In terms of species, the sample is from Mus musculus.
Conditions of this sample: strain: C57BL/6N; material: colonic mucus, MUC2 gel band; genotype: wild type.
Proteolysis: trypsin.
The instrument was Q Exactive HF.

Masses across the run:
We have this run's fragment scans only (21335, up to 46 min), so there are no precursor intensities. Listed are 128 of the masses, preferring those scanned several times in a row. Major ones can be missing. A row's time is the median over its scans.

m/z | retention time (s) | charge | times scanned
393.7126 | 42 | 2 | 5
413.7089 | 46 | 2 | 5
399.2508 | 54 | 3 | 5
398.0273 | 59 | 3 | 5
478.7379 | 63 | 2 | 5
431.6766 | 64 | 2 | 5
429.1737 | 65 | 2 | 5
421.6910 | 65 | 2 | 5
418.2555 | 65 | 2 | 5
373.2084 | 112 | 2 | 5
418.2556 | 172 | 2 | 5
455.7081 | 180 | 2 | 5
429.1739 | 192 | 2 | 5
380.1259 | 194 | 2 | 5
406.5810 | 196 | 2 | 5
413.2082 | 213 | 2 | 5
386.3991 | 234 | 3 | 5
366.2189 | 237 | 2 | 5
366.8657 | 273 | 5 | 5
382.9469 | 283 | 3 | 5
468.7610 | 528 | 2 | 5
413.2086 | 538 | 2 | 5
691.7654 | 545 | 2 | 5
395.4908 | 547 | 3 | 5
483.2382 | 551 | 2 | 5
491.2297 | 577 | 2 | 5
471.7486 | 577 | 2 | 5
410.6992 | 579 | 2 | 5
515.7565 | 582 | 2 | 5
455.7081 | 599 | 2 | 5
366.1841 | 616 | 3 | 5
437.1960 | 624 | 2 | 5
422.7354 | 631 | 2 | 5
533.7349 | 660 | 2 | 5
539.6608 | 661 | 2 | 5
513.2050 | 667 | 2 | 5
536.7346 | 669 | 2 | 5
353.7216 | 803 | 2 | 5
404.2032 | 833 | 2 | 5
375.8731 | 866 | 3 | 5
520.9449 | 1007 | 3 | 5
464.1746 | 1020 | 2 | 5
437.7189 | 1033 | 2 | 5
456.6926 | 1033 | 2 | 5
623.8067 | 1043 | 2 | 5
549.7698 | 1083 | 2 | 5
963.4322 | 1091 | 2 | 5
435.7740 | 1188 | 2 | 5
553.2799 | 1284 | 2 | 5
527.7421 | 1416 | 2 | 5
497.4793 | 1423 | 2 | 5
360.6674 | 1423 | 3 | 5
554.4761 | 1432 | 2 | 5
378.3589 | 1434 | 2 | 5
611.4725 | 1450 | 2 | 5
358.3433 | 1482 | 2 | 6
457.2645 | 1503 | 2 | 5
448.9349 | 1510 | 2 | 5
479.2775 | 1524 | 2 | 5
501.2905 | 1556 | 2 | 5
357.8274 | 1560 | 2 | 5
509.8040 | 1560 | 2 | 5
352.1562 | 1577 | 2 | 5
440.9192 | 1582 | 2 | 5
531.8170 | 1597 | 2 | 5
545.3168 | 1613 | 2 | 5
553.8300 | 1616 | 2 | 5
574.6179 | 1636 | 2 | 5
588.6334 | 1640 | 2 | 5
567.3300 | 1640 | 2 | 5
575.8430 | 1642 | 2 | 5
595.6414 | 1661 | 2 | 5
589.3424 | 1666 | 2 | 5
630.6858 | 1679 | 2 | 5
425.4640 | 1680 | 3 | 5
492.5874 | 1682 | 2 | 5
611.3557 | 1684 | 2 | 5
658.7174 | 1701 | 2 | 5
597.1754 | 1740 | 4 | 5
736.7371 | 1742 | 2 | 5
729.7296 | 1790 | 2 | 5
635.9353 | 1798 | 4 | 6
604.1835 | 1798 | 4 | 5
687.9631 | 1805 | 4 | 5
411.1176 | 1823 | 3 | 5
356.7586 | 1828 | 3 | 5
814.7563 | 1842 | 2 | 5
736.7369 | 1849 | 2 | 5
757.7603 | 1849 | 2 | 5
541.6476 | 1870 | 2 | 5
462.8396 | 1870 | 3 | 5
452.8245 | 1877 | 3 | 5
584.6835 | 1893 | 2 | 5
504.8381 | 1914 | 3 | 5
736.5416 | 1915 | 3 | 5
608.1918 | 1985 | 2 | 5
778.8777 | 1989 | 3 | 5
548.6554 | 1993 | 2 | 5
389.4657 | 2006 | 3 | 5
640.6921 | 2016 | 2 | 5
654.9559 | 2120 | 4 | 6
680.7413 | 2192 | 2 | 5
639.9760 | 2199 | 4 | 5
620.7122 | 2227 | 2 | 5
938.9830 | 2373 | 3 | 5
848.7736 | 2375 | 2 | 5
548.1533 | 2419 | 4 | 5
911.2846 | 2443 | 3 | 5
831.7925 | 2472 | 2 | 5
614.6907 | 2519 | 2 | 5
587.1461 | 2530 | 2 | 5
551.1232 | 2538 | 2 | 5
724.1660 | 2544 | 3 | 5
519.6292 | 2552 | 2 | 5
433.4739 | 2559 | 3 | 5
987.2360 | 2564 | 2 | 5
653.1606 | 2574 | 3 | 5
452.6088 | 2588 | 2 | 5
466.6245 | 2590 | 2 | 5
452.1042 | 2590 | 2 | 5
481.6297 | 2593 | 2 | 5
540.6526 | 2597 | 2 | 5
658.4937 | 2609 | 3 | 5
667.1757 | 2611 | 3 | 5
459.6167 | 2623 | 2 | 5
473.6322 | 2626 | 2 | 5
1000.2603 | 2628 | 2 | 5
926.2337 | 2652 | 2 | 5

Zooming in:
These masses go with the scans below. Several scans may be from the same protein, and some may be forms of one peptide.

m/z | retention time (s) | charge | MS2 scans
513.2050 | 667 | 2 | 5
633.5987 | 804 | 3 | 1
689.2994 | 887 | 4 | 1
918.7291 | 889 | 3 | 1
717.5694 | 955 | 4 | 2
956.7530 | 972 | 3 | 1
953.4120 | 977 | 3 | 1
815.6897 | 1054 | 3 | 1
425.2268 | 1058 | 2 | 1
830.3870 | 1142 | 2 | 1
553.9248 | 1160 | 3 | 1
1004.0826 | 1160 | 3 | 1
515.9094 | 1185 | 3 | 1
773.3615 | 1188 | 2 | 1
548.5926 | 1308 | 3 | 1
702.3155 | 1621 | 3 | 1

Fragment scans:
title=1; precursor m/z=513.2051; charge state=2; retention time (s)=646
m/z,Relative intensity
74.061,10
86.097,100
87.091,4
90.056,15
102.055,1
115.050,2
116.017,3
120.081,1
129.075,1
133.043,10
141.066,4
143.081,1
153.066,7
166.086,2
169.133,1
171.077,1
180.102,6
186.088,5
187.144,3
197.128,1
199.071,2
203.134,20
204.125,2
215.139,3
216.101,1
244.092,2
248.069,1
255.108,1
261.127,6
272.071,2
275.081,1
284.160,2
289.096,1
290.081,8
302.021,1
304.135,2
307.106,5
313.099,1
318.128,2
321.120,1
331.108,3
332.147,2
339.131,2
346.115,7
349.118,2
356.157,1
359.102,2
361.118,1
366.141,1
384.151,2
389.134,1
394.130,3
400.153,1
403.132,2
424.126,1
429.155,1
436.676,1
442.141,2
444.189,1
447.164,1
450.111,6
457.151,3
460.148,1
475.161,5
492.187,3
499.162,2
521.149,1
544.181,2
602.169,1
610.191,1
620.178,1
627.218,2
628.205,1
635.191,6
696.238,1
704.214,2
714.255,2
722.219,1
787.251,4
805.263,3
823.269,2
Peak assignments: [(90.06, "y1"), (115.05, "b2"), (186.09, "b3"), (346.12, "b4"), (475.16, "b5"), (635.19, "b6"), (722.22, "b7"), (823.27, "b8"), (457.15, "b5-H2O"), (704.21, "b7-H2O"), (805.26, "b8-H2O"), (447.16, "a5"), (187.14, "internal-TL-CO"), (197.13, "internal-TL-H2O"), (215.14, "internal-TL"), (248.07, "internal-C(+57.02)S"), (272.07, "internal-C(+57.02)E-H2O"), (289.10, "internal-GAC(+57.02)"), (290.08, "internal-C(+57.02)E"), (331.11, "internal-C(+57.02)ST-H2O"), (349.12, "internal-C(+57.02)ST"), (361.12, "internal-AC(+57.02)E"), (450.11, "internal-C(+57.02)EC(+57.02)"), (521.15, "internal-AC(+57.02)EC(+57.02)"), (74.06, "Imm-T"), (86.10, "Imm-L/I"), (102.06, "Imm-E"), (133.04, "Imm-C(cam)")]
Peptide call: GGAC(+57.02)EC(+57.02)STLA
How sure: confident, 99%
From: Mucin-2 (Muc2, Q80Z19)

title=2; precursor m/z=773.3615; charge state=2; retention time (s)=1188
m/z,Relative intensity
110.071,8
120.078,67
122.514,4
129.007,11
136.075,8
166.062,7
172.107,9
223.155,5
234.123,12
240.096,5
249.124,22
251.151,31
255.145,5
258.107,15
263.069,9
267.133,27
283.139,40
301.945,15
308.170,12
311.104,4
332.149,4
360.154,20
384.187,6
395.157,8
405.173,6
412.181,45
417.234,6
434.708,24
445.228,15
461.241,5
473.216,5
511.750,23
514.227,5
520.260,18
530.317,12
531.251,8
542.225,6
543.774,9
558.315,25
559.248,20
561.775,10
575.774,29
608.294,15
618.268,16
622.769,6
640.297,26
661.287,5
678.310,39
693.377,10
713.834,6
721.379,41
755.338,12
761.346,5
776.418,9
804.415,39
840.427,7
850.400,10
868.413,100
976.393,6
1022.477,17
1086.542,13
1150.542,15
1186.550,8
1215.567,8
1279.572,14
Peak assignments: [(267.13, "y2"), (678.31, "y6"), (251.15, "b2"), (308.17, "b3"), (445.23, "b4"), (558.32, "b5"), (721.38, "b6"), (868.41, "b7"), (434.71, "b7^2"), (1022.48, "b9"), (511.75, "b9^2"), (1150.54, "b10"), (575.77, "b10^2"), (1279.57, "b11"), (640.30, "b11^2"), (713.83, "b12^2"), (249.12, "y2-H2O"), (661.29, "y6-NH3"), (761.35, "y7-CH4SO"), (804.42, "b7-CH4SO"), (850.40, "b7-H2O"), (1086.54, "b10-CH4SO"), (223.16, "a2"), (417.23, "a4"), (530.32, "a5"), (693.38, "a6"), (240.10, "internal-QE-H2O"), (258.11, "internal-QE"), (283.14, "internal-PGQ"), (311.10, "internal-YM(+15.99)"), (405.17, "internal-QEF"), (412.18, "internal-PGQE"), (559.25, "internal-PGQEF"), (110.07, "Imm-H"), (120.08, "Imm-F"), (136.08, "Imm-Y")]
Peptide call: LHGHLYM(+15.99)PGQEFT
How sure: confident, 99%
From: Mucin-2 (Muc2, Q80Z19)

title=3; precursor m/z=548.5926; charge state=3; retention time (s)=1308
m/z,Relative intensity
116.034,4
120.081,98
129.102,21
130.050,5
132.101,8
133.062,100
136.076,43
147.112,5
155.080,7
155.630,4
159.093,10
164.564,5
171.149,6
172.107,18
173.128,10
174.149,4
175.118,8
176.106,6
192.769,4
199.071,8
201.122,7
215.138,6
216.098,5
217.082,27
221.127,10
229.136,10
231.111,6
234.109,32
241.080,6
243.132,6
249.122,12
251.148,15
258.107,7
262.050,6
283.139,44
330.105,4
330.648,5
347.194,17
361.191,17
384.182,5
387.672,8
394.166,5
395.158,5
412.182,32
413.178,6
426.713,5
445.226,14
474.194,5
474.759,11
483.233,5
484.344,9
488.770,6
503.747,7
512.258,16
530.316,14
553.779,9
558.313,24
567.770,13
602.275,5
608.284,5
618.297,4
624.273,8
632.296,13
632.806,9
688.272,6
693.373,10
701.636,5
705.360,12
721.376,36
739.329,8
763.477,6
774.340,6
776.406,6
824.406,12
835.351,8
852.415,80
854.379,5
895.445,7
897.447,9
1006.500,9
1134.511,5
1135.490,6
Against scan 2, this peptide measures about 98.05 Da heavier. The peaks in common include scan 2's b2, b4, b5 and b6.
Peak assignments: [(133.06, "y1"), (234.11, "y2"), (251.15, "b2"), (445.23, "b4"), (558.31, "b5"), (721.38, "b6"), (361.19, "b6^2"), (852.42, "b7"), (426.71, "b7^2"), (1006.50, "b9"), (503.75, "b9^2"), (567.77, "b10^2"), (632.30, "b11^2"), (116.03, "y1-NH3"), (216.10, "y2-H2O"), (217.08, "y2-NH3"), (774.34, "y7-H2O"), (530.32, "a5"), (155.08, "internal-PG"), (221.13, "internal-FT-CO"), (231.11, "internal-FT-H2O"), (249.12, "internal-FT"), (258.11, "internal-QE"), (283.14, "internal-PGQ"), (412.18, "internal-PGQE"), (120.08, "Imm-F"), (136.08, "Imm-Y")]
Peptide call: LHGHLYMPGQEFTN
How sure: confident, 99%
From: Mucin-2 (Muc2, Q80Z19)

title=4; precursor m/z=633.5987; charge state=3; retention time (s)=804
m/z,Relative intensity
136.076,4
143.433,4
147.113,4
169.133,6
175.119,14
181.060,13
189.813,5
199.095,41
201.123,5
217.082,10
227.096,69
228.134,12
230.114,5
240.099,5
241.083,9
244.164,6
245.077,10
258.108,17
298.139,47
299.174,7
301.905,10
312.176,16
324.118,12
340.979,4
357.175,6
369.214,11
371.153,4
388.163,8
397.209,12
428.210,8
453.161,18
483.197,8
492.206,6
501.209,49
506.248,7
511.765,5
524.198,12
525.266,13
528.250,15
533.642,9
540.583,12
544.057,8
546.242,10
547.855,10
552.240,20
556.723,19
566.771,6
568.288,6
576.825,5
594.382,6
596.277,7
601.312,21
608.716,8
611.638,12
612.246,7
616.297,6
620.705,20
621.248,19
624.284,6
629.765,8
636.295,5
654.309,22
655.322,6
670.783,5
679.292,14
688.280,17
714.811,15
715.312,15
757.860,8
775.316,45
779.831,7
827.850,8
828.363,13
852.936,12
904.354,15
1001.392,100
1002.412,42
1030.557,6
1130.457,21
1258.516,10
Peak assignments: [(175.12, "y1"), (312.18, "y2"), (528.25, "y4"), (688.28, "y5"), (775.32, "y6"), (388.16, "y6^2"), (904.35, "y7"), (1001.39, "y8"), (501.21, "y8^2"), (1130.46, "y9"), (1258.52, "y10"), (629.77, "y10^2"), (679.29, "y11^2"), (714.81, "y12^2"), (827.85, "y14^2"), (552.24, "y14^3"), (245.08, "b2"), (492.21, "y8-H2O^2"), (556.72, "y9-H2O^2"), (621.25, "y10-NH3^2"), (670.78, "y11-NH3^2"), (324.12, "b3-H2O"), (453.16, "b4-H2O"), (524.20, "b5-H2O"), (217.08, "a2"), (228.13, "internal-VQ"), (230.11, "internal-QE-CO"), (240.10, "internal-QE-H2O"), (258.11, "internal-QE"), (298.14, "internal-PEA"), (299.17, "internal-AVQ"), (357.18, "internal-VQE"), (397.21, "internal-PEAV"), (428.21, "internal-EAVQ"), (525.27, "internal-PEAVQ"), (654.31, "internal-PEAVQE"), (715.31, "y12^2 isotope")]
Peptide call: EDPEAVQEPESC(+57.02)SEHR
How sure: confident, 99%
From: Mucin-2 (Muc2, Q80Z19)

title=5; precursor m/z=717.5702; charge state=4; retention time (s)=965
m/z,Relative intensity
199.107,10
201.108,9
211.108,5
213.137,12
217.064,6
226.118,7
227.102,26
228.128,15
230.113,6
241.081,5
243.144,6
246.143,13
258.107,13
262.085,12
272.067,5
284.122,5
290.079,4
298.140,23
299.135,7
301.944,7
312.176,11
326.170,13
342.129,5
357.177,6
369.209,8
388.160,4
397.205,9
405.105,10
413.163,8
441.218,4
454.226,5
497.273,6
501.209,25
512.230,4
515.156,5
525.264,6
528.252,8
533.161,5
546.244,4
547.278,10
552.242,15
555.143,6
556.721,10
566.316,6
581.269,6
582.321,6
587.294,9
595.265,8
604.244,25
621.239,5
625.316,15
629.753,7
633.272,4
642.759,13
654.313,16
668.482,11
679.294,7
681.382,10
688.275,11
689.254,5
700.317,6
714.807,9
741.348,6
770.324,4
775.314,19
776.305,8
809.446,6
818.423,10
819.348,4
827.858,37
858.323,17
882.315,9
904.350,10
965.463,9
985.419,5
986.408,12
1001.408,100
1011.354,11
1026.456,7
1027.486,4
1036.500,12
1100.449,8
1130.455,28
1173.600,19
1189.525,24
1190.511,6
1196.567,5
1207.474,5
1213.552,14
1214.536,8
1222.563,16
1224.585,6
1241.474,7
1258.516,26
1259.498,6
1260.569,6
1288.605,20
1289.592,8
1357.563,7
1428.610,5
Relative to scan 4, this peptide measures about 968.48 Da heavier. Shared peaks include that scan's y8^2, y9, y10, y10^2, y11^2, y12^2, y14^2 and y14^3. Moved by the same mass: that scan's b2 to 1213.55 (b10 here).
Peak assignments: [(312.18, "y2"), (441.22, "y3"), (528.25, "y4"), (688.28, "y5"), (775.31, "y6"), (388.16, "y6^2"), (904.35, "y7"), (1001.41, "y8"), (501.21, "y8^2"), (1130.46, "y9"), (1258.52, "y10"), (629.75, "y10^2"), (1357.56, "y11"), (679.29, "y11^2"), (1428.61, "y12"), (714.81, "y12^2"), (827.86, "y14^2"), (552.24, "y14^3"), (582.32, "b5"), (681.38, "b6"), (809.45, "b7"), (1213.55, "b10"), (556.72, "y9-H2O^2"), (1241.47, "y10-NH3"), (621.24, "y10-NH3^2"), (770.32, "y13-H2O^2"), (819.35, "y14-NH3^2"), (211.11, "b2-NH3"), (298.14, "internal-PEA"), (326.17, "internal-PEV"), (342.13, "internal-EDP"), (357.18, "internal-EVQ"), (397.21, "internal-PEAV"), (405.11, "internal-C(+57.02)ED"), (413.16, "internal-DPEA"), (454.23, "internal-PEVQ"), (525.26, "internal-PEAVQ"), (533.16, "internal-QC(+57.02)ED")]
Peptide call: INKPEVQC(+57.02)EDPEAVQEPESC(+57.02)SEHR
How sure: confident, 99%
From: Mucin-2 (Muc2, Q80Z19)

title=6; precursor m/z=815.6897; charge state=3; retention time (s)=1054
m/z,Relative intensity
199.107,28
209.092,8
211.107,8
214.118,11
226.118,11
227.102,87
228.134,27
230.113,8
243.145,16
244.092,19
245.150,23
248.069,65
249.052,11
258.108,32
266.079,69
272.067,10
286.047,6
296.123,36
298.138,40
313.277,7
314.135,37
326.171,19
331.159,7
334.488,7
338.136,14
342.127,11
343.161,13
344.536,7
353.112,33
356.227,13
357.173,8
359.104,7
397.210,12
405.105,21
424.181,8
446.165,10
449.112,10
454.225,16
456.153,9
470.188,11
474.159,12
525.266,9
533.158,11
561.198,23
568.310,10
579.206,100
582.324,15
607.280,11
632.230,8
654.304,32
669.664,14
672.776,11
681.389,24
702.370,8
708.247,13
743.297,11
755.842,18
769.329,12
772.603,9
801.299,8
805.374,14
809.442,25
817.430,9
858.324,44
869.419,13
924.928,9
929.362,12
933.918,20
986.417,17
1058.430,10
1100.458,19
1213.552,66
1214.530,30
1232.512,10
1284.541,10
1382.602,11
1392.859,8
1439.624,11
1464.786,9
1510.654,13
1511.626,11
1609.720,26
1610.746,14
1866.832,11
Compared with scan 5, this peptide measures about 422.20 Da lighter. Recurring here: that scan's b5, b6, b7 and b10. Moved by the same mass: scan 5's y6 to 353.11 (y3 here), y8 to 579.21 (y5 here), y9 to 708.25 (y6 here).
Peak assignments: [(266.08, "y2"), (353.11, "y3"), (579.21, "y5"), (708.25, "y6"), (1232.51, "y11"), (228.13, "b2"), (356.23, "b3"), (582.32, "b5"), (681.39, "b6"), (809.44, "b7"), (1213.55, "b10"), (607.28, "b10^2"), (1439.62, "b12"), (755.84, "b13^2"), (805.37, "b14^2"), (869.42, "b15^2"), (1866.83, "b16"), (933.92, "b16^2"), (248.07, "y2-H2O"), (561.20, "y5-H2O"), (1100.46, "y19-H2O^2"), (211.11, "b2-NH3"), (924.93, "b16-H2O^2"), (296.12, "internal-PES-H2O"), (298.14, "internal-PEA"), (314.14, "internal-PES"), (326.17, "internal-PEV"), (342.13, "internal-EDP"), (357.17, "internal-EVQ"), (405.11, "internal-C(+57.02)ED"), (454.23, "internal-PEVQ"), (474.16, "internal-PESC(+57.02)"), (525.27, "internal-PEAVQ"), (654.30, "internal-PEAVQE"), (743.30, "internal-PEVQC(+57.02)E")]
Peptide call: INKPEVQC(+57.02)EDPEAVQEPESC(+57.02)S
How sure: confident, 99%
From: Mucin-2 (Muc2, Q80Z19)

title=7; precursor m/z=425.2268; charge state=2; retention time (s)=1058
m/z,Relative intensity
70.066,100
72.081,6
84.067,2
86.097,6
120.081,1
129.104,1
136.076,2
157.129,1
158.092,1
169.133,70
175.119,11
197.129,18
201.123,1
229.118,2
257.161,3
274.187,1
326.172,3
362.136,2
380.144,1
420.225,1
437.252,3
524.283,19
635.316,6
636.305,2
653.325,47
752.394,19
Peak assignments: [(175.12, "y1"), (274.19, "y2"), (437.25, "y3"), (524.28, "y4"), (653.33, "y5"), (752.39, "y6"), (197.13, "b2"), (326.17, "b3"), (158.09, "y1-NH3"), (257.16, "y2-NH3"), (420.23, "y3-NH3"), (635.32, "y5-H2O"), (636.31, "y5-NH3"), (169.13, "a2"), (201.12, "internal-VE-CO"), (229.12, "internal-VE"), (362.14, "internal-ESY-H2O"), (380.14, "internal-ESY"), (70.07, "Imm-P"), (72.08, "Imm-V"), (136.08, "Imm-Y")]
Peptide call: PVESYVR
How sure: confident, 99%
From: Mucin-2 (Muc2, Q80Z19)

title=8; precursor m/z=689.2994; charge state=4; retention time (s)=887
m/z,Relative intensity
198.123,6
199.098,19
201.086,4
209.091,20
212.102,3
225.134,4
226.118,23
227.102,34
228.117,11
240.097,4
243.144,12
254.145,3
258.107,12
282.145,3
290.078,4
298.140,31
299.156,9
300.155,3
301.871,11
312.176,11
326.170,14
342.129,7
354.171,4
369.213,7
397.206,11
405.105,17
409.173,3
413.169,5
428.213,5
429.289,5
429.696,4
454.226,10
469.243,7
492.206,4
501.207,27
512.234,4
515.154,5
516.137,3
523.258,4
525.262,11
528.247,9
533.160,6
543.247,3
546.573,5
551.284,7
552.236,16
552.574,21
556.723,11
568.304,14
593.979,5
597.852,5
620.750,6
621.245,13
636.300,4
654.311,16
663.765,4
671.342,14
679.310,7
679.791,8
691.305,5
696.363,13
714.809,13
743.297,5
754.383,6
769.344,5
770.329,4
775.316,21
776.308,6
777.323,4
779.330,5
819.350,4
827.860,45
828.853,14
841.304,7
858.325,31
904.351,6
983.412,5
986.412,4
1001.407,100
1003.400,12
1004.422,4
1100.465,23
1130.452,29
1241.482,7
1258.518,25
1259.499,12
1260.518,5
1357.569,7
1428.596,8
Relative to scan 5, this peptide measures about 113.08 Da lighter. Shared peaks include scan 5's y8^2, y9, y10, y11, y12, y12^2, y14^2 and y14^3. Moved by the same mass: scan 5's b5 to 469.24 (b4 here), b6 to 568.30 (b5 here), b7 to 696.36 (b6 here), b10 to 1100.47 (b9 here).
Peak assignments: [(312.18, "y2"), (528.25, "y4"), (775.32, "y6"), (904.35, "y7"), (1001.41, "y8"), (501.21, "y8^2"), (1130.45, "y9"), (1258.52, "y10"), (1357.57, "y11"), (1428.60, "y12"), (714.81, "y12^2"), (779.33, "y13^2"), (827.86, "y14^2"), (552.24, "y14^3"), (243.14, "b2"), (469.24, "b4"), (568.30, "b5"), (696.36, "b6"), (1100.47, "b9"), (983.41, "y8-H2O"), (492.21, "y8-H2O^2"), (556.72, "y9-H2O^2"), (1241.48, "y10-NH3"), (620.75, "y10-H2O^2"), (621.25, "y10-NH3^2"), (770.33, "y13-H2O^2"), (819.35, "y14-NH3^2"), (225.13, "b2-H2O"), (226.12, "b2-NH3"), (551.28, "b5-NH3"), (201.09, "internal-EA"), (209.09, "internal-PE-H2O"), (227.10, "internal-PE"), (240.10, "internal-QE-H2O"), (258.11, "internal-QE"), (282.15, "internal-EAV-H2O"), (290.08, "internal-C(+57.02)E"), (298.14, "internal-PEA"), (300.16, "internal-EAV"), (326.17, "internal-PEV"), (342.13, "internal-EDP"), (397.21, "internal-PEAV"), (405.11, "internal-C(+57.02)ED"), (428.21, "internal-EAVQ"), (454.23, "internal-PEVQ"), (525.26, "internal-PEAVQ"), (533.16, "internal-QC(+57.02)ED"), (654.31, "internal-PEAVQE"), (743.30, "internal-PEVQC(+57.02)E"), (552.57, "y14^3 isotope")]
Peptide call: NKPEVQC(+57.02)EDPEAVQEPESC(+57.02)SEHR
How sure: confident, 99%
From: Mucin-2 (Muc2, Q80Z19)

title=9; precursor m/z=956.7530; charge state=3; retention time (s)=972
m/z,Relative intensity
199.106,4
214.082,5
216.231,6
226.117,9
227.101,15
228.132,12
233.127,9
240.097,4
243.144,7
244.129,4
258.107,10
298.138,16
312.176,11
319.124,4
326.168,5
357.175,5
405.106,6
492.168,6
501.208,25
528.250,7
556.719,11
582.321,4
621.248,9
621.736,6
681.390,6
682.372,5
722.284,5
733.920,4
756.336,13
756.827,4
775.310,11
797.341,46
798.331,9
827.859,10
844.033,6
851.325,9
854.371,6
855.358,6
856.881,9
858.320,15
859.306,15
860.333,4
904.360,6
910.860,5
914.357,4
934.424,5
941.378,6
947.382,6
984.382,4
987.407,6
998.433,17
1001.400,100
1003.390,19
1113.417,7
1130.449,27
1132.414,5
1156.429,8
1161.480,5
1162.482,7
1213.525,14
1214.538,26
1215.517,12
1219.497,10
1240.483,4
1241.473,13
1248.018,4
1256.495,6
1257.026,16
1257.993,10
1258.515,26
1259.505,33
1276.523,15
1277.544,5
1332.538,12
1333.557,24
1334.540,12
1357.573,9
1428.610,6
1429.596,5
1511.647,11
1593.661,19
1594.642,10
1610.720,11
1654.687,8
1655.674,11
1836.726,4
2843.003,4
Against scan 5, the neutral mass is about 0.99 Da heavier. Recurring here: that scan's y7, y8, y8^2, y9, y10, y11, y12 and y14^2. Moved by the same mass: scan 5's b10 to 1214.54.
Peak assignments: [(312.18, "y2"), (528.25, "y4"), (775.31, "y6"), (904.36, "y7"), (1001.40, "y8"), (501.21, "y8^2"), (1130.45, "y9"), (1258.52, "y10"), (1357.57, "y11"), (1428.61, "y12"), (1654.69, "y14"), (827.86, "y14^2"), (1257.03, "y21^2"), (228.13, "b2"), (582.32, "b5"), (681.39, "b6"), (1214.54, "b10"), (1511.65, "b13"), (756.34, "b13^2"), (1610.72, "b14"), (934.42, "b16^2"), (984.38, "y8-NH3"), (1113.42, "y9-NH3"), (556.72, "y9-H2O^2"), (1240.48, "y10-H2O"), (1241.47, "y10-NH3"), (621.25, "y10-NH3^2"), (941.38, "y16-NH3^2"), (1248.02, "y21-H2O^2"), (1162.48, "b20-NH3^2"), (199.11, "internal-PE-CO"), (227.10, "internal-PE"), (240.10, "internal-QE-H2O"), (243.14, "internal-NK"), (258.11, "internal-QE"), (298.14, "internal-PEA"), (326.17, "internal-PEV"), (357.18, "internal-VQE"), (405.11, "internal-C(+57.02)ED")]
Peptide call: INKPEVQ(+0.98)C(+57.02)EDPEAVQEPESC(+57.02)SEHR
How sure: probable, 90%
From: Mucin-2 (Muc2, Q80Z19)

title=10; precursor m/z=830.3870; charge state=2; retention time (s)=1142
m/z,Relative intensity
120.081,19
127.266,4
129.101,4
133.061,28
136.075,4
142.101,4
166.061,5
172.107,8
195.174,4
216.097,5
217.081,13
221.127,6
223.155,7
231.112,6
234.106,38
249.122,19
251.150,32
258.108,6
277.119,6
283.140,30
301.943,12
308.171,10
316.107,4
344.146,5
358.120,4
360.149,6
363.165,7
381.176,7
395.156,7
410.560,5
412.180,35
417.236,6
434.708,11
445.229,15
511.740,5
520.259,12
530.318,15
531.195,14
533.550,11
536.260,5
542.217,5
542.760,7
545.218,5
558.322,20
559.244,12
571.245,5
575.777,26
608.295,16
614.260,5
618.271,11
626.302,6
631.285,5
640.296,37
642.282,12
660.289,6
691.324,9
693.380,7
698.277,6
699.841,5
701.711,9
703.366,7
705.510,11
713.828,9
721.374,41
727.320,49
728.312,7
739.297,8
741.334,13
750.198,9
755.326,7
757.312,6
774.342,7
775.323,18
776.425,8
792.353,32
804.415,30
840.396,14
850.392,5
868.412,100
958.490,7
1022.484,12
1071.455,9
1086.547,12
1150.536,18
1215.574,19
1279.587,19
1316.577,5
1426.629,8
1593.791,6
Against scan 3, the neutral mass is about 16.00 Da heavier. Shared peaks include scan 3's b2, b4, b5, b6, y1 and y2. Shifted by that mass, divided by the ion's charge: that scan's b7 to 868.41, b7^2 to 434.71, b9 to 1022.48, b9^2 to 511.74, b10^2 to 575.78.
Peak assignments: [(133.06, "y1"), (234.11, "y2"), (381.18, "y3"), (792.35, "y7"), (251.15, "b2"), (308.17, "b3"), (445.23, "b4"), (558.32, "b5"), (721.37, "b6"), (868.41, "b7"), (434.71, "b7^2"), (1022.48, "b9"), (511.74, "b9^2"), (1150.54, "b10"), (575.78, "b10^2"), (1279.59, "b11"), (640.30, "b11^2"), (713.83, "b12^2"), (216.10, "y2-H2O"), (217.08, "y2-NH3"), (363.17, "y3-H2O"), (774.34, "y7-H2O"), (775.32, "y7-NH3"), (703.37, "b6-H2O"), (804.42, "b7-CH4SO"), (850.39, "b7-H2O"), (958.49, "b9-CH4SO"), (1086.55, "b10-CH4SO"), (631.29, "b11-H2O^2"), (223.16, "a2"), (417.24, "a4"), (530.32, "a5"), (693.38, "a6"), (221.13, "internal-FT-CO"), (231.11, "internal-FT-H2O"), (249.12, "internal-FT"), (258.11, "internal-QE"), (277.12, "internal-EF"), (283.14, "internal-PGQ"), (412.18, "internal-PGQE"), (120.08, "Imm-F"), (136.08, "Imm-Y")]
Peptide call: LHGHLYM(+15.99)PGQEFTN
How sure: probable, 90%
From: Mucin-2 (Muc2, Q80Z19)

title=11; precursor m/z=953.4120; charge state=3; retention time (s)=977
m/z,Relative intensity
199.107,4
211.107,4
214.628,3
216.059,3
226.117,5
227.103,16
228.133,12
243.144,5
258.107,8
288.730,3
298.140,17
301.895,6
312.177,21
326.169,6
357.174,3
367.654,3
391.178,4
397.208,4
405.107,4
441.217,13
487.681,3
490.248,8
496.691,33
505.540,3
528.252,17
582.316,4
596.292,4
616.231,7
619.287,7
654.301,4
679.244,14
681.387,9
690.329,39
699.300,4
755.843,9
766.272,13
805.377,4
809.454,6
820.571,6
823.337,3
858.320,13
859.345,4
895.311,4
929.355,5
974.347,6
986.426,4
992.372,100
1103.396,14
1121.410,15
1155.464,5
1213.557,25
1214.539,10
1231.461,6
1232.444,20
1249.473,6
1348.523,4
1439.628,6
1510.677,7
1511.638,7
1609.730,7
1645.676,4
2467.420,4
Against scan 5, this peptide measures about 9.04 Da lighter. Shared peaks include scan 5's b5, b6, b7, b10, y2, y3 and y4. Shifted by that mass, divided by the ion's charge: scan 5's y5 to 679.24, y6 to 766.27, y7 to 895.31, y8 to 992.37, y8^2 to 496.69.
Peak assignments: [(312.18, "y2"), (441.22, "y3"), (528.25, "y4"), (679.24, "y5"), (766.27, "y6"), (895.31, "y7"), (992.37, "y8"), (496.69, "y8^2"), (1121.41, "y9"), (1249.47, "y10"), (1348.52, "y11"), (1645.68, "y14"), (823.34, "y14^2"), (228.13, "b2"), (582.32, "b5"), (681.39, "b6"), (809.45, "b7"), (1213.56, "b10"), (1439.63, "b12"), (1510.68, "b13"), (755.84, "b13^2"), (1609.73, "b14"), (805.38, "b14^2"), (974.35, "y8-H2O"), (487.68, "y8-H2O^2"), (1103.40, "y9-H2O"), (1231.46, "y10-H2O"), (1232.44, "y10-NH3"), (616.23, "y10-H2O^2"), (211.11, "b2-NH3"), (199.11, "internal-PE-CO"), (227.10, "internal-PE"), (243.14, "internal-NK"), (258.11, "internal-QE"), (298.14, "internal-PEA"), (326.17, "internal-PEV"), (357.17, "internal-EVQ"), (397.21, "internal-PEAV"), (405.11, "internal-C(+57.02)ED")]
Peptide call: INKPEVQC(+57.02)EDPEAVQEPESC(+47.98)SEHR
How sure: probable, 90%
From: Mucin-2 (Muc2, Q80Z19)

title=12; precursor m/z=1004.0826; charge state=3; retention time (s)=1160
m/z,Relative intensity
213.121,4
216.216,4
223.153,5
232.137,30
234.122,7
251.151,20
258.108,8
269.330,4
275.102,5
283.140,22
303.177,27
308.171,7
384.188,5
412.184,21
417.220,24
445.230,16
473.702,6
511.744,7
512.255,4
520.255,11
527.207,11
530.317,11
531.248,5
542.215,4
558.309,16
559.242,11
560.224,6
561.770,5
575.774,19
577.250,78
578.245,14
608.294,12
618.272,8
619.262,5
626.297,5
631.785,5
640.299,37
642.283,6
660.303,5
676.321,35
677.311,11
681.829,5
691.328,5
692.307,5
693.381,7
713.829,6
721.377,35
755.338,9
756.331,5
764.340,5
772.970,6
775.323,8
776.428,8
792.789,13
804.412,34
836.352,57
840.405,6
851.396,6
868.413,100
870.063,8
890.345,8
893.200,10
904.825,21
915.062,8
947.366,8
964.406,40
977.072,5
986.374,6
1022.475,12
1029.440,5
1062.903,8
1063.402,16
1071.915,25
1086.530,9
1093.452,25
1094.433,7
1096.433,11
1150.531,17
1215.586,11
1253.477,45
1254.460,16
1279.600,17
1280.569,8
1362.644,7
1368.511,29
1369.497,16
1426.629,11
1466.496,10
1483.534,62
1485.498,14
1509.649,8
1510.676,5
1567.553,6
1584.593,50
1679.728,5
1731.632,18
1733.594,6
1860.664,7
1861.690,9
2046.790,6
Compared with scan 10, this peptide measures about 1350.47 Da heavier. Recurring here: scan 10's b7, b9, b9^2, b10, b10^2, b11, b11^2 and b12^2. Shifted by that mass: scan 10's y1 to 1483.53 (y12 here), y2 to 1584.59 (y13 here), y3 to 1731.63 (y14 here).
Peak assignments: [(232.14, "y2"), (303.18, "y3"), (417.22, "y4"), (577.25, "y5"), (676.32, "y6"), (836.35, "y7"), (964.41, "y8"), (1093.45, "y9"), (1253.48, "y10"), (1368.51, "y11"), (1483.53, "y12"), (1584.59, "y13"), (792.79, "y13^2"), (1731.63, "y14"), (1860.66, "y15"), (1071.92, "y18^2"), (251.15, "b2"), (308.17, "b3"), (445.23, "b4"), (558.31, "b5"), (721.38, "b6"), (868.41, "b7"), (1022.48, "b9"), (511.74, "b9^2"), (1150.53, "b10"), (575.77, "b10^2"), (1279.60, "b11"), (640.30, "b11^2"), (1426.63, "b12"), (713.83, "b12^2"), (560.22, "y5-NH3"), (947.37, "y8-NH3"), (1466.50, "y12-NH3"), (1567.55, "y13-NH3"), (986.37, "y16-NH3^2"), (1062.90, "y18-H2O^2"), (1063.40, "y18-NH3^2"), (804.41, "b7-CH4SO"), (1215.59, "b11-CH4SO"), (631.79, "b11-NH3^2"), (1510.68, "b13-NH3"), (755.34, "b13-H2O^2"), (223.15, "a2"), (530.32, "a5"), (693.38, "a6"), (258.11, "internal-QE"), (283.14, "internal-PGQ"), (412.18, "internal-PGQE")]
Peptide call: LHGHLYM(+15.99)PGQEFTN(+0.98)DC(+57.02)EQC(+57.02)VC(+57.02)NAGR
How sure: probable, 95%
From: Mucin-2 (Muc2, Q80Z19)

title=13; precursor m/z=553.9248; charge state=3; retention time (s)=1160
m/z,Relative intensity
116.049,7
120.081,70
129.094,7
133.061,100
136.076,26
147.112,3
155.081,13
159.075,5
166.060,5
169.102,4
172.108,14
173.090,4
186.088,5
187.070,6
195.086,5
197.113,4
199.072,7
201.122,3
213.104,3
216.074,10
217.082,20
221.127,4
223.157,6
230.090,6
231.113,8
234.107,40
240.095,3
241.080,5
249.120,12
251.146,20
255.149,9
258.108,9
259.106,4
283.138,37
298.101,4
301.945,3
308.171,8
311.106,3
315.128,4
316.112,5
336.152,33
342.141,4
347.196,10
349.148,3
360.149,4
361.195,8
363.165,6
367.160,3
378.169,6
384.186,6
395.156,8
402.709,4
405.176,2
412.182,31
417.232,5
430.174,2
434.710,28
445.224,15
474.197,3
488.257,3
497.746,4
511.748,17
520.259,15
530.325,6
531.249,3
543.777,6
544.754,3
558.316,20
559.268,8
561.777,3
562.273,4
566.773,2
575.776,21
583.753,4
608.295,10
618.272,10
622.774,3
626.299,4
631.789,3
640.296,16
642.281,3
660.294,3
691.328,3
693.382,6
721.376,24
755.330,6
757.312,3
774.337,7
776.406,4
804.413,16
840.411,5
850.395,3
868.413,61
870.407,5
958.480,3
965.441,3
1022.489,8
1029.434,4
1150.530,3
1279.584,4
The same neutral mass as scan 10, at another charge and at about the same time. The peaks in common include that scan's b9, b9^2, b10, b10^2, b11, b11^2, y1 and y2.
Peak assignments: [(133.06, "y1"), (234.11, "y2"), (251.15, "b2"), (308.17, "b3"), (445.22, "b4"), (558.32, "b5"), (721.38, "b6"), (361.20, "b6^2"), (868.41, "b7"), (434.71, "b7^2"), (1022.49, "b9"), (511.75, "b9^2"), (1150.53, "b10"), (575.78, "b10^2"), (1279.58, "b11"), (640.30, "b11^2"), (217.08, "y2-NH3"), (363.17, "y3-H2O"), (774.34, "y7-H2O"), (804.41, "b7-CH4SO"), (850.40, "b7-H2O"), (566.77, "b10-H2O^2"), (631.79, "b11-NH3^2"), (223.16, "a2"), (417.23, "a4"), (693.38, "a6"), (840.41, "a7"), (155.08, "internal-PG"), (186.09, "internal-GQ"), (195.09, "internal-HG"), (240.10, "internal-QE-H2O"), (258.11, "internal-QE"), (283.14, "internal-PGQ"), (311.11, "internal-YM(+15.99)"), (315.13, "internal-GQE"), (405.18, "internal-QEF"), (412.18, "internal-PGQE"), (430.17, "internal-M(+15.99)PGQ"), (660.29, "internal-PGQEFT"), (120.08, "Imm-F"), (136.08, "Imm-Y")]
Peptide call: LHGHLYM(+15.99)PGQEFTN
How sure: confident, 99%
From: Mucin-2 (Muc2, Q80Z19)

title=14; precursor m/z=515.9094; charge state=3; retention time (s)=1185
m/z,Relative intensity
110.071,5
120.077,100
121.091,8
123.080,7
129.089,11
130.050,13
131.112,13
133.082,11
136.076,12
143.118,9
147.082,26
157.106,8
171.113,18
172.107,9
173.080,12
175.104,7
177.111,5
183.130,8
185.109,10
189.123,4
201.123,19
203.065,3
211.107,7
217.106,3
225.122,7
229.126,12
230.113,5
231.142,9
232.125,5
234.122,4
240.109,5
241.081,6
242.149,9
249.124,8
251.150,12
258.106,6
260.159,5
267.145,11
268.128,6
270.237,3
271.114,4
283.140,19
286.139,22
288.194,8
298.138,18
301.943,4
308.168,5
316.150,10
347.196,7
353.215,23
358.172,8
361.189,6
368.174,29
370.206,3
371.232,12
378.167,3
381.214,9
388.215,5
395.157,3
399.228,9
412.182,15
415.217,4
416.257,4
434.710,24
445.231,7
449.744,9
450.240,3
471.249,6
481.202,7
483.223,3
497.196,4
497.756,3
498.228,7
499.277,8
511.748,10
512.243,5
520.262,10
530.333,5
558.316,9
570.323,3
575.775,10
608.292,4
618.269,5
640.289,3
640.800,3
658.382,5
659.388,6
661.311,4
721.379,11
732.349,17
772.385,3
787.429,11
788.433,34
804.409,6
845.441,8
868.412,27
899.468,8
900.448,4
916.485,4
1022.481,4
The same neutral mass as scan 2, in a different charge state and at about the same time. The peaks in common include scan 2's b5, b6, b7, b7^2, b9, b9^2, b10^2 and b11^2.
Peak assignments: [(251.15, "b2"), (308.17, "b3"), (445.23, "b4"), (558.32, "b5"), (721.38, "b6"), (361.19, "b6^2"), (868.41, "b7"), (434.71, "b7^2"), (1022.48, "b9"), (511.75, "b9^2"), (575.78, "b10^2"), (640.29, "b11^2"), (249.12, "y2-H2O"), (378.17, "y3-H2O"), (804.41, "b7-CH4SO"), (110.07, "Imm-H"), (136.08, "Imm-Y")]
Peptide call: LHGHLYM(+15.99)PGQEFT
How sure: confident, 99%
From: Mucin-2 (Muc2, Q80Z19)

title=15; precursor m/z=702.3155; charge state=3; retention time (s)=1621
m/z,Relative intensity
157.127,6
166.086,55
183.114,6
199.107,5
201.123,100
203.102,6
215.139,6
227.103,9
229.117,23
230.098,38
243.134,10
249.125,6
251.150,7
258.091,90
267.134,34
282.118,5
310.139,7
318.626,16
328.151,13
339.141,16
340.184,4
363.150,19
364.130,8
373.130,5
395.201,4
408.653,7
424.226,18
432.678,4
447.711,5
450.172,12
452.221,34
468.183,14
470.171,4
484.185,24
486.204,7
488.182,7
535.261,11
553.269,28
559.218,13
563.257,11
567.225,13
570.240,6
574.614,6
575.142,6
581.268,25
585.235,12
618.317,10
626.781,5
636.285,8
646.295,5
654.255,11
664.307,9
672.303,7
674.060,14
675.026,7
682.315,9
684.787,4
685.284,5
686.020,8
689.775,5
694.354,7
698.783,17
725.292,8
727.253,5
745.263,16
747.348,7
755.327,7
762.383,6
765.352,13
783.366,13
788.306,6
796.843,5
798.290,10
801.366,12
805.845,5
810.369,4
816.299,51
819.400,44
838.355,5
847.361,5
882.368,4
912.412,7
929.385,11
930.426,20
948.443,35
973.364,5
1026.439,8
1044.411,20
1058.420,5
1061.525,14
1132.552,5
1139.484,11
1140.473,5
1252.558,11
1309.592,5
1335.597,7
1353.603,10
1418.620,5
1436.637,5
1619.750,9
Peak assignments: [(166.09, "y1"), (267.13, "y2"), (618.32, "y5"), (762.38, "y7"), (819.40, "y8"), (948.44, "y9"), (1061.53, "y10"), (1132.55, "y11"), (1619.75, "y15"), (810.37, "y15^2"), (229.12, "b2"), (486.20, "b4"), (973.36, "b8"), (1044.41, "b9"), (249.13, "y2-H2O"), (930.43, "y9-H2O"), (801.37, "y15-H2O^2"), (468.18, "b4-H2O"), (1139.48, "b10-H2O"), (201.12, "a2"), (282.12, "internal-GSH"), (310.14, "internal-PET-H2O"), (328.15, "internal-PET"), (339.14, "internal-GGSH"), (395.20, "internal-GSHI"), (484.19, "internal-PC(+57.02)PE"), (488.18, "internal-C(+57.02)PET"), (559.22, "internal-PETC(+57.02)A"), (585.24, "internal-PC(+57.02)PET"), (672.30, "internal-PETC(+57.02)AL"), (745.26, "internal-PC(+57.02)PETC(+57.02)")]
Peptide call: DLPC(+57.02)PETC(+57.02)ALEGGSHITTF
How sure: confident, 99%
From: Mucin-2 (Muc2, Q80Z19)

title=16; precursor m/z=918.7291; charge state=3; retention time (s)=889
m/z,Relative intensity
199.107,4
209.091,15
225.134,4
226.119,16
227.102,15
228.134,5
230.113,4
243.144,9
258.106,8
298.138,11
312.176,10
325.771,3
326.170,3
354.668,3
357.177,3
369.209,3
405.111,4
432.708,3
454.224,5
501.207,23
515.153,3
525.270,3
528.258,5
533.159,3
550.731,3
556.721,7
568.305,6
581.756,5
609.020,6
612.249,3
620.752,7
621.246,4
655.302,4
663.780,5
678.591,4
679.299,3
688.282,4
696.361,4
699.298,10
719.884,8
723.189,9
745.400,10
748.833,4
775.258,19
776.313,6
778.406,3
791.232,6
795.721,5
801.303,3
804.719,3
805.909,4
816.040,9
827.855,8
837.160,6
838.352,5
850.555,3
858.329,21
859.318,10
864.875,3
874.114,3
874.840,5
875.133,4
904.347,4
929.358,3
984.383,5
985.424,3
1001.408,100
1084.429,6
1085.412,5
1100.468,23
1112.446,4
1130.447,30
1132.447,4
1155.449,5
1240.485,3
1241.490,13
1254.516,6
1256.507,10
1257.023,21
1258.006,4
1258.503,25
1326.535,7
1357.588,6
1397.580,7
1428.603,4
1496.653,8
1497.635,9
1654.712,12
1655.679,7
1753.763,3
Same neutral mass as scan 8, at another charge and at about the same time. Recurring here: scan 8's y7, y8, y8^2, y9, y10, y11, y12 and y14^2.
Peak assignments: [(312.18, "y2"), (528.26, "y4"), (688.28, "y5"), (904.35, "y7"), (1001.41, "y8"), (501.21, "y8^2"), (1130.45, "y9"), (1258.50, "y10"), (1357.59, "y11"), (679.30, "y11^2"), (1428.60, "y12"), (1654.71, "y14"), (827.86, "y14^2"), (1256.51, "y21^2"), (243.14, "b2"), (568.31, "b5"), (696.36, "b6"), (985.42, "b8"), (1100.47, "b9"), (550.73, "b9^2"), (1326.54, "b11"), (663.78, "b11^2"), (1397.58, "b12"), (699.30, "b12^2"), (1496.65, "b13"), (748.83, "b13^2"), (1753.76, "b15"), (984.38, "y8-NH3"), (1112.45, "y9-H2O"), (556.72, "y9-H2O^2"), (1240.49, "y10-H2O"), (1241.49, "y10-NH3"), (620.75, "y10-H2O^2"), (621.25, "y10-NH3^2"), (1085.41, "y18-NH3^2"), (225.13, "b2-H2O"), (226.12, "b2-NH3"), (199.11, "internal-PE-CO"), (209.09, "internal-PE-H2O"), (227.10, "internal-PE"), (228.13, "internal-VQ"), (230.11, "internal-QE-CO"), (258.11, "internal-QE"), (298.14, "internal-PEA"), (326.17, "internal-PEV"), (357.18, "internal-EVQ"), (454.22, "internal-PEVQ"), (533.16, "internal-QC(+57.02)ED")]
Peptide call: NKPEVQC(+57.02)EDPEAVQEPESC(+57.02)SEHR
How sure: confident, 99%
From: Mucin-2 (Muc2, Q80Z19)

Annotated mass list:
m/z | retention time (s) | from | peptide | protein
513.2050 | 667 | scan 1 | GGAC(+57.02)EC(+57.02)STLA | Muc2
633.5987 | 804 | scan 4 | EDPEAVQEPESC(+57.02)SEHR | Muc2
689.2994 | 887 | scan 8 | NKPEVQC(+57.02)EDPEAVQEPESC(+57.02)SEHR | Muc2
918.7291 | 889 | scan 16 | NKPEVQC(+57.02)EDPEAVQEPESC(+57.02)SEHR | Muc2
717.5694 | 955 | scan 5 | INKPEVQC(+57.02)EDPEAVQEPESC(+57.02)SEHR | Muc2
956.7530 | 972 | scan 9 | INKPEVQ(+0.98)C(+57.02)EDPEAVQEPESC(+57.02)SEHR | Muc2
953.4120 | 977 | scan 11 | INKPEVQC(+57.02)EDPEAVQEPESC(+47.98)SEHR | Muc2
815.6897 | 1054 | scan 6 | INKPEVQC(+57.02)EDPEAVQEPESC(+57.02)S | Muc2
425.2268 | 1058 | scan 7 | PVESYVR | Muc2
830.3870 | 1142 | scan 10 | LHGHLYM(+15.99)PGQEFTN | Muc2
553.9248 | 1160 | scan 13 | LHGHLYM(+15.99)PGQEFTN | Muc2
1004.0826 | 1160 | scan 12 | LHGHLYM(+15.99)PGQEFTN(+0.98)DC(+57.02)EQC(+57.02)VC(+57.02)NAGR | Muc2
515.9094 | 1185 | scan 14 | LHGHLYM(+15.99)PGQEFT | Muc2
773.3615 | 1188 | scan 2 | LHGHLYM(+15.99)PGQEFT | Muc2
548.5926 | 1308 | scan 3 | LHGHLYMPGQEFTN | Muc2
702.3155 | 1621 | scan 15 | DLPC(+57.02)PETC(+57.02)ALEGGSHITTF | Muc2

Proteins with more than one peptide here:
- Scans 1, 2, 3, 4, 5, 6, 7, 8, 9, 10, 11, 12, 13, 14, 15 and 16: 10 peptides of Mucin-2 (Muc2, Q80Z19). These scans cover residues 197-220, 240-246, 258-267, 353-377 and 382-400 of its 4576 residues.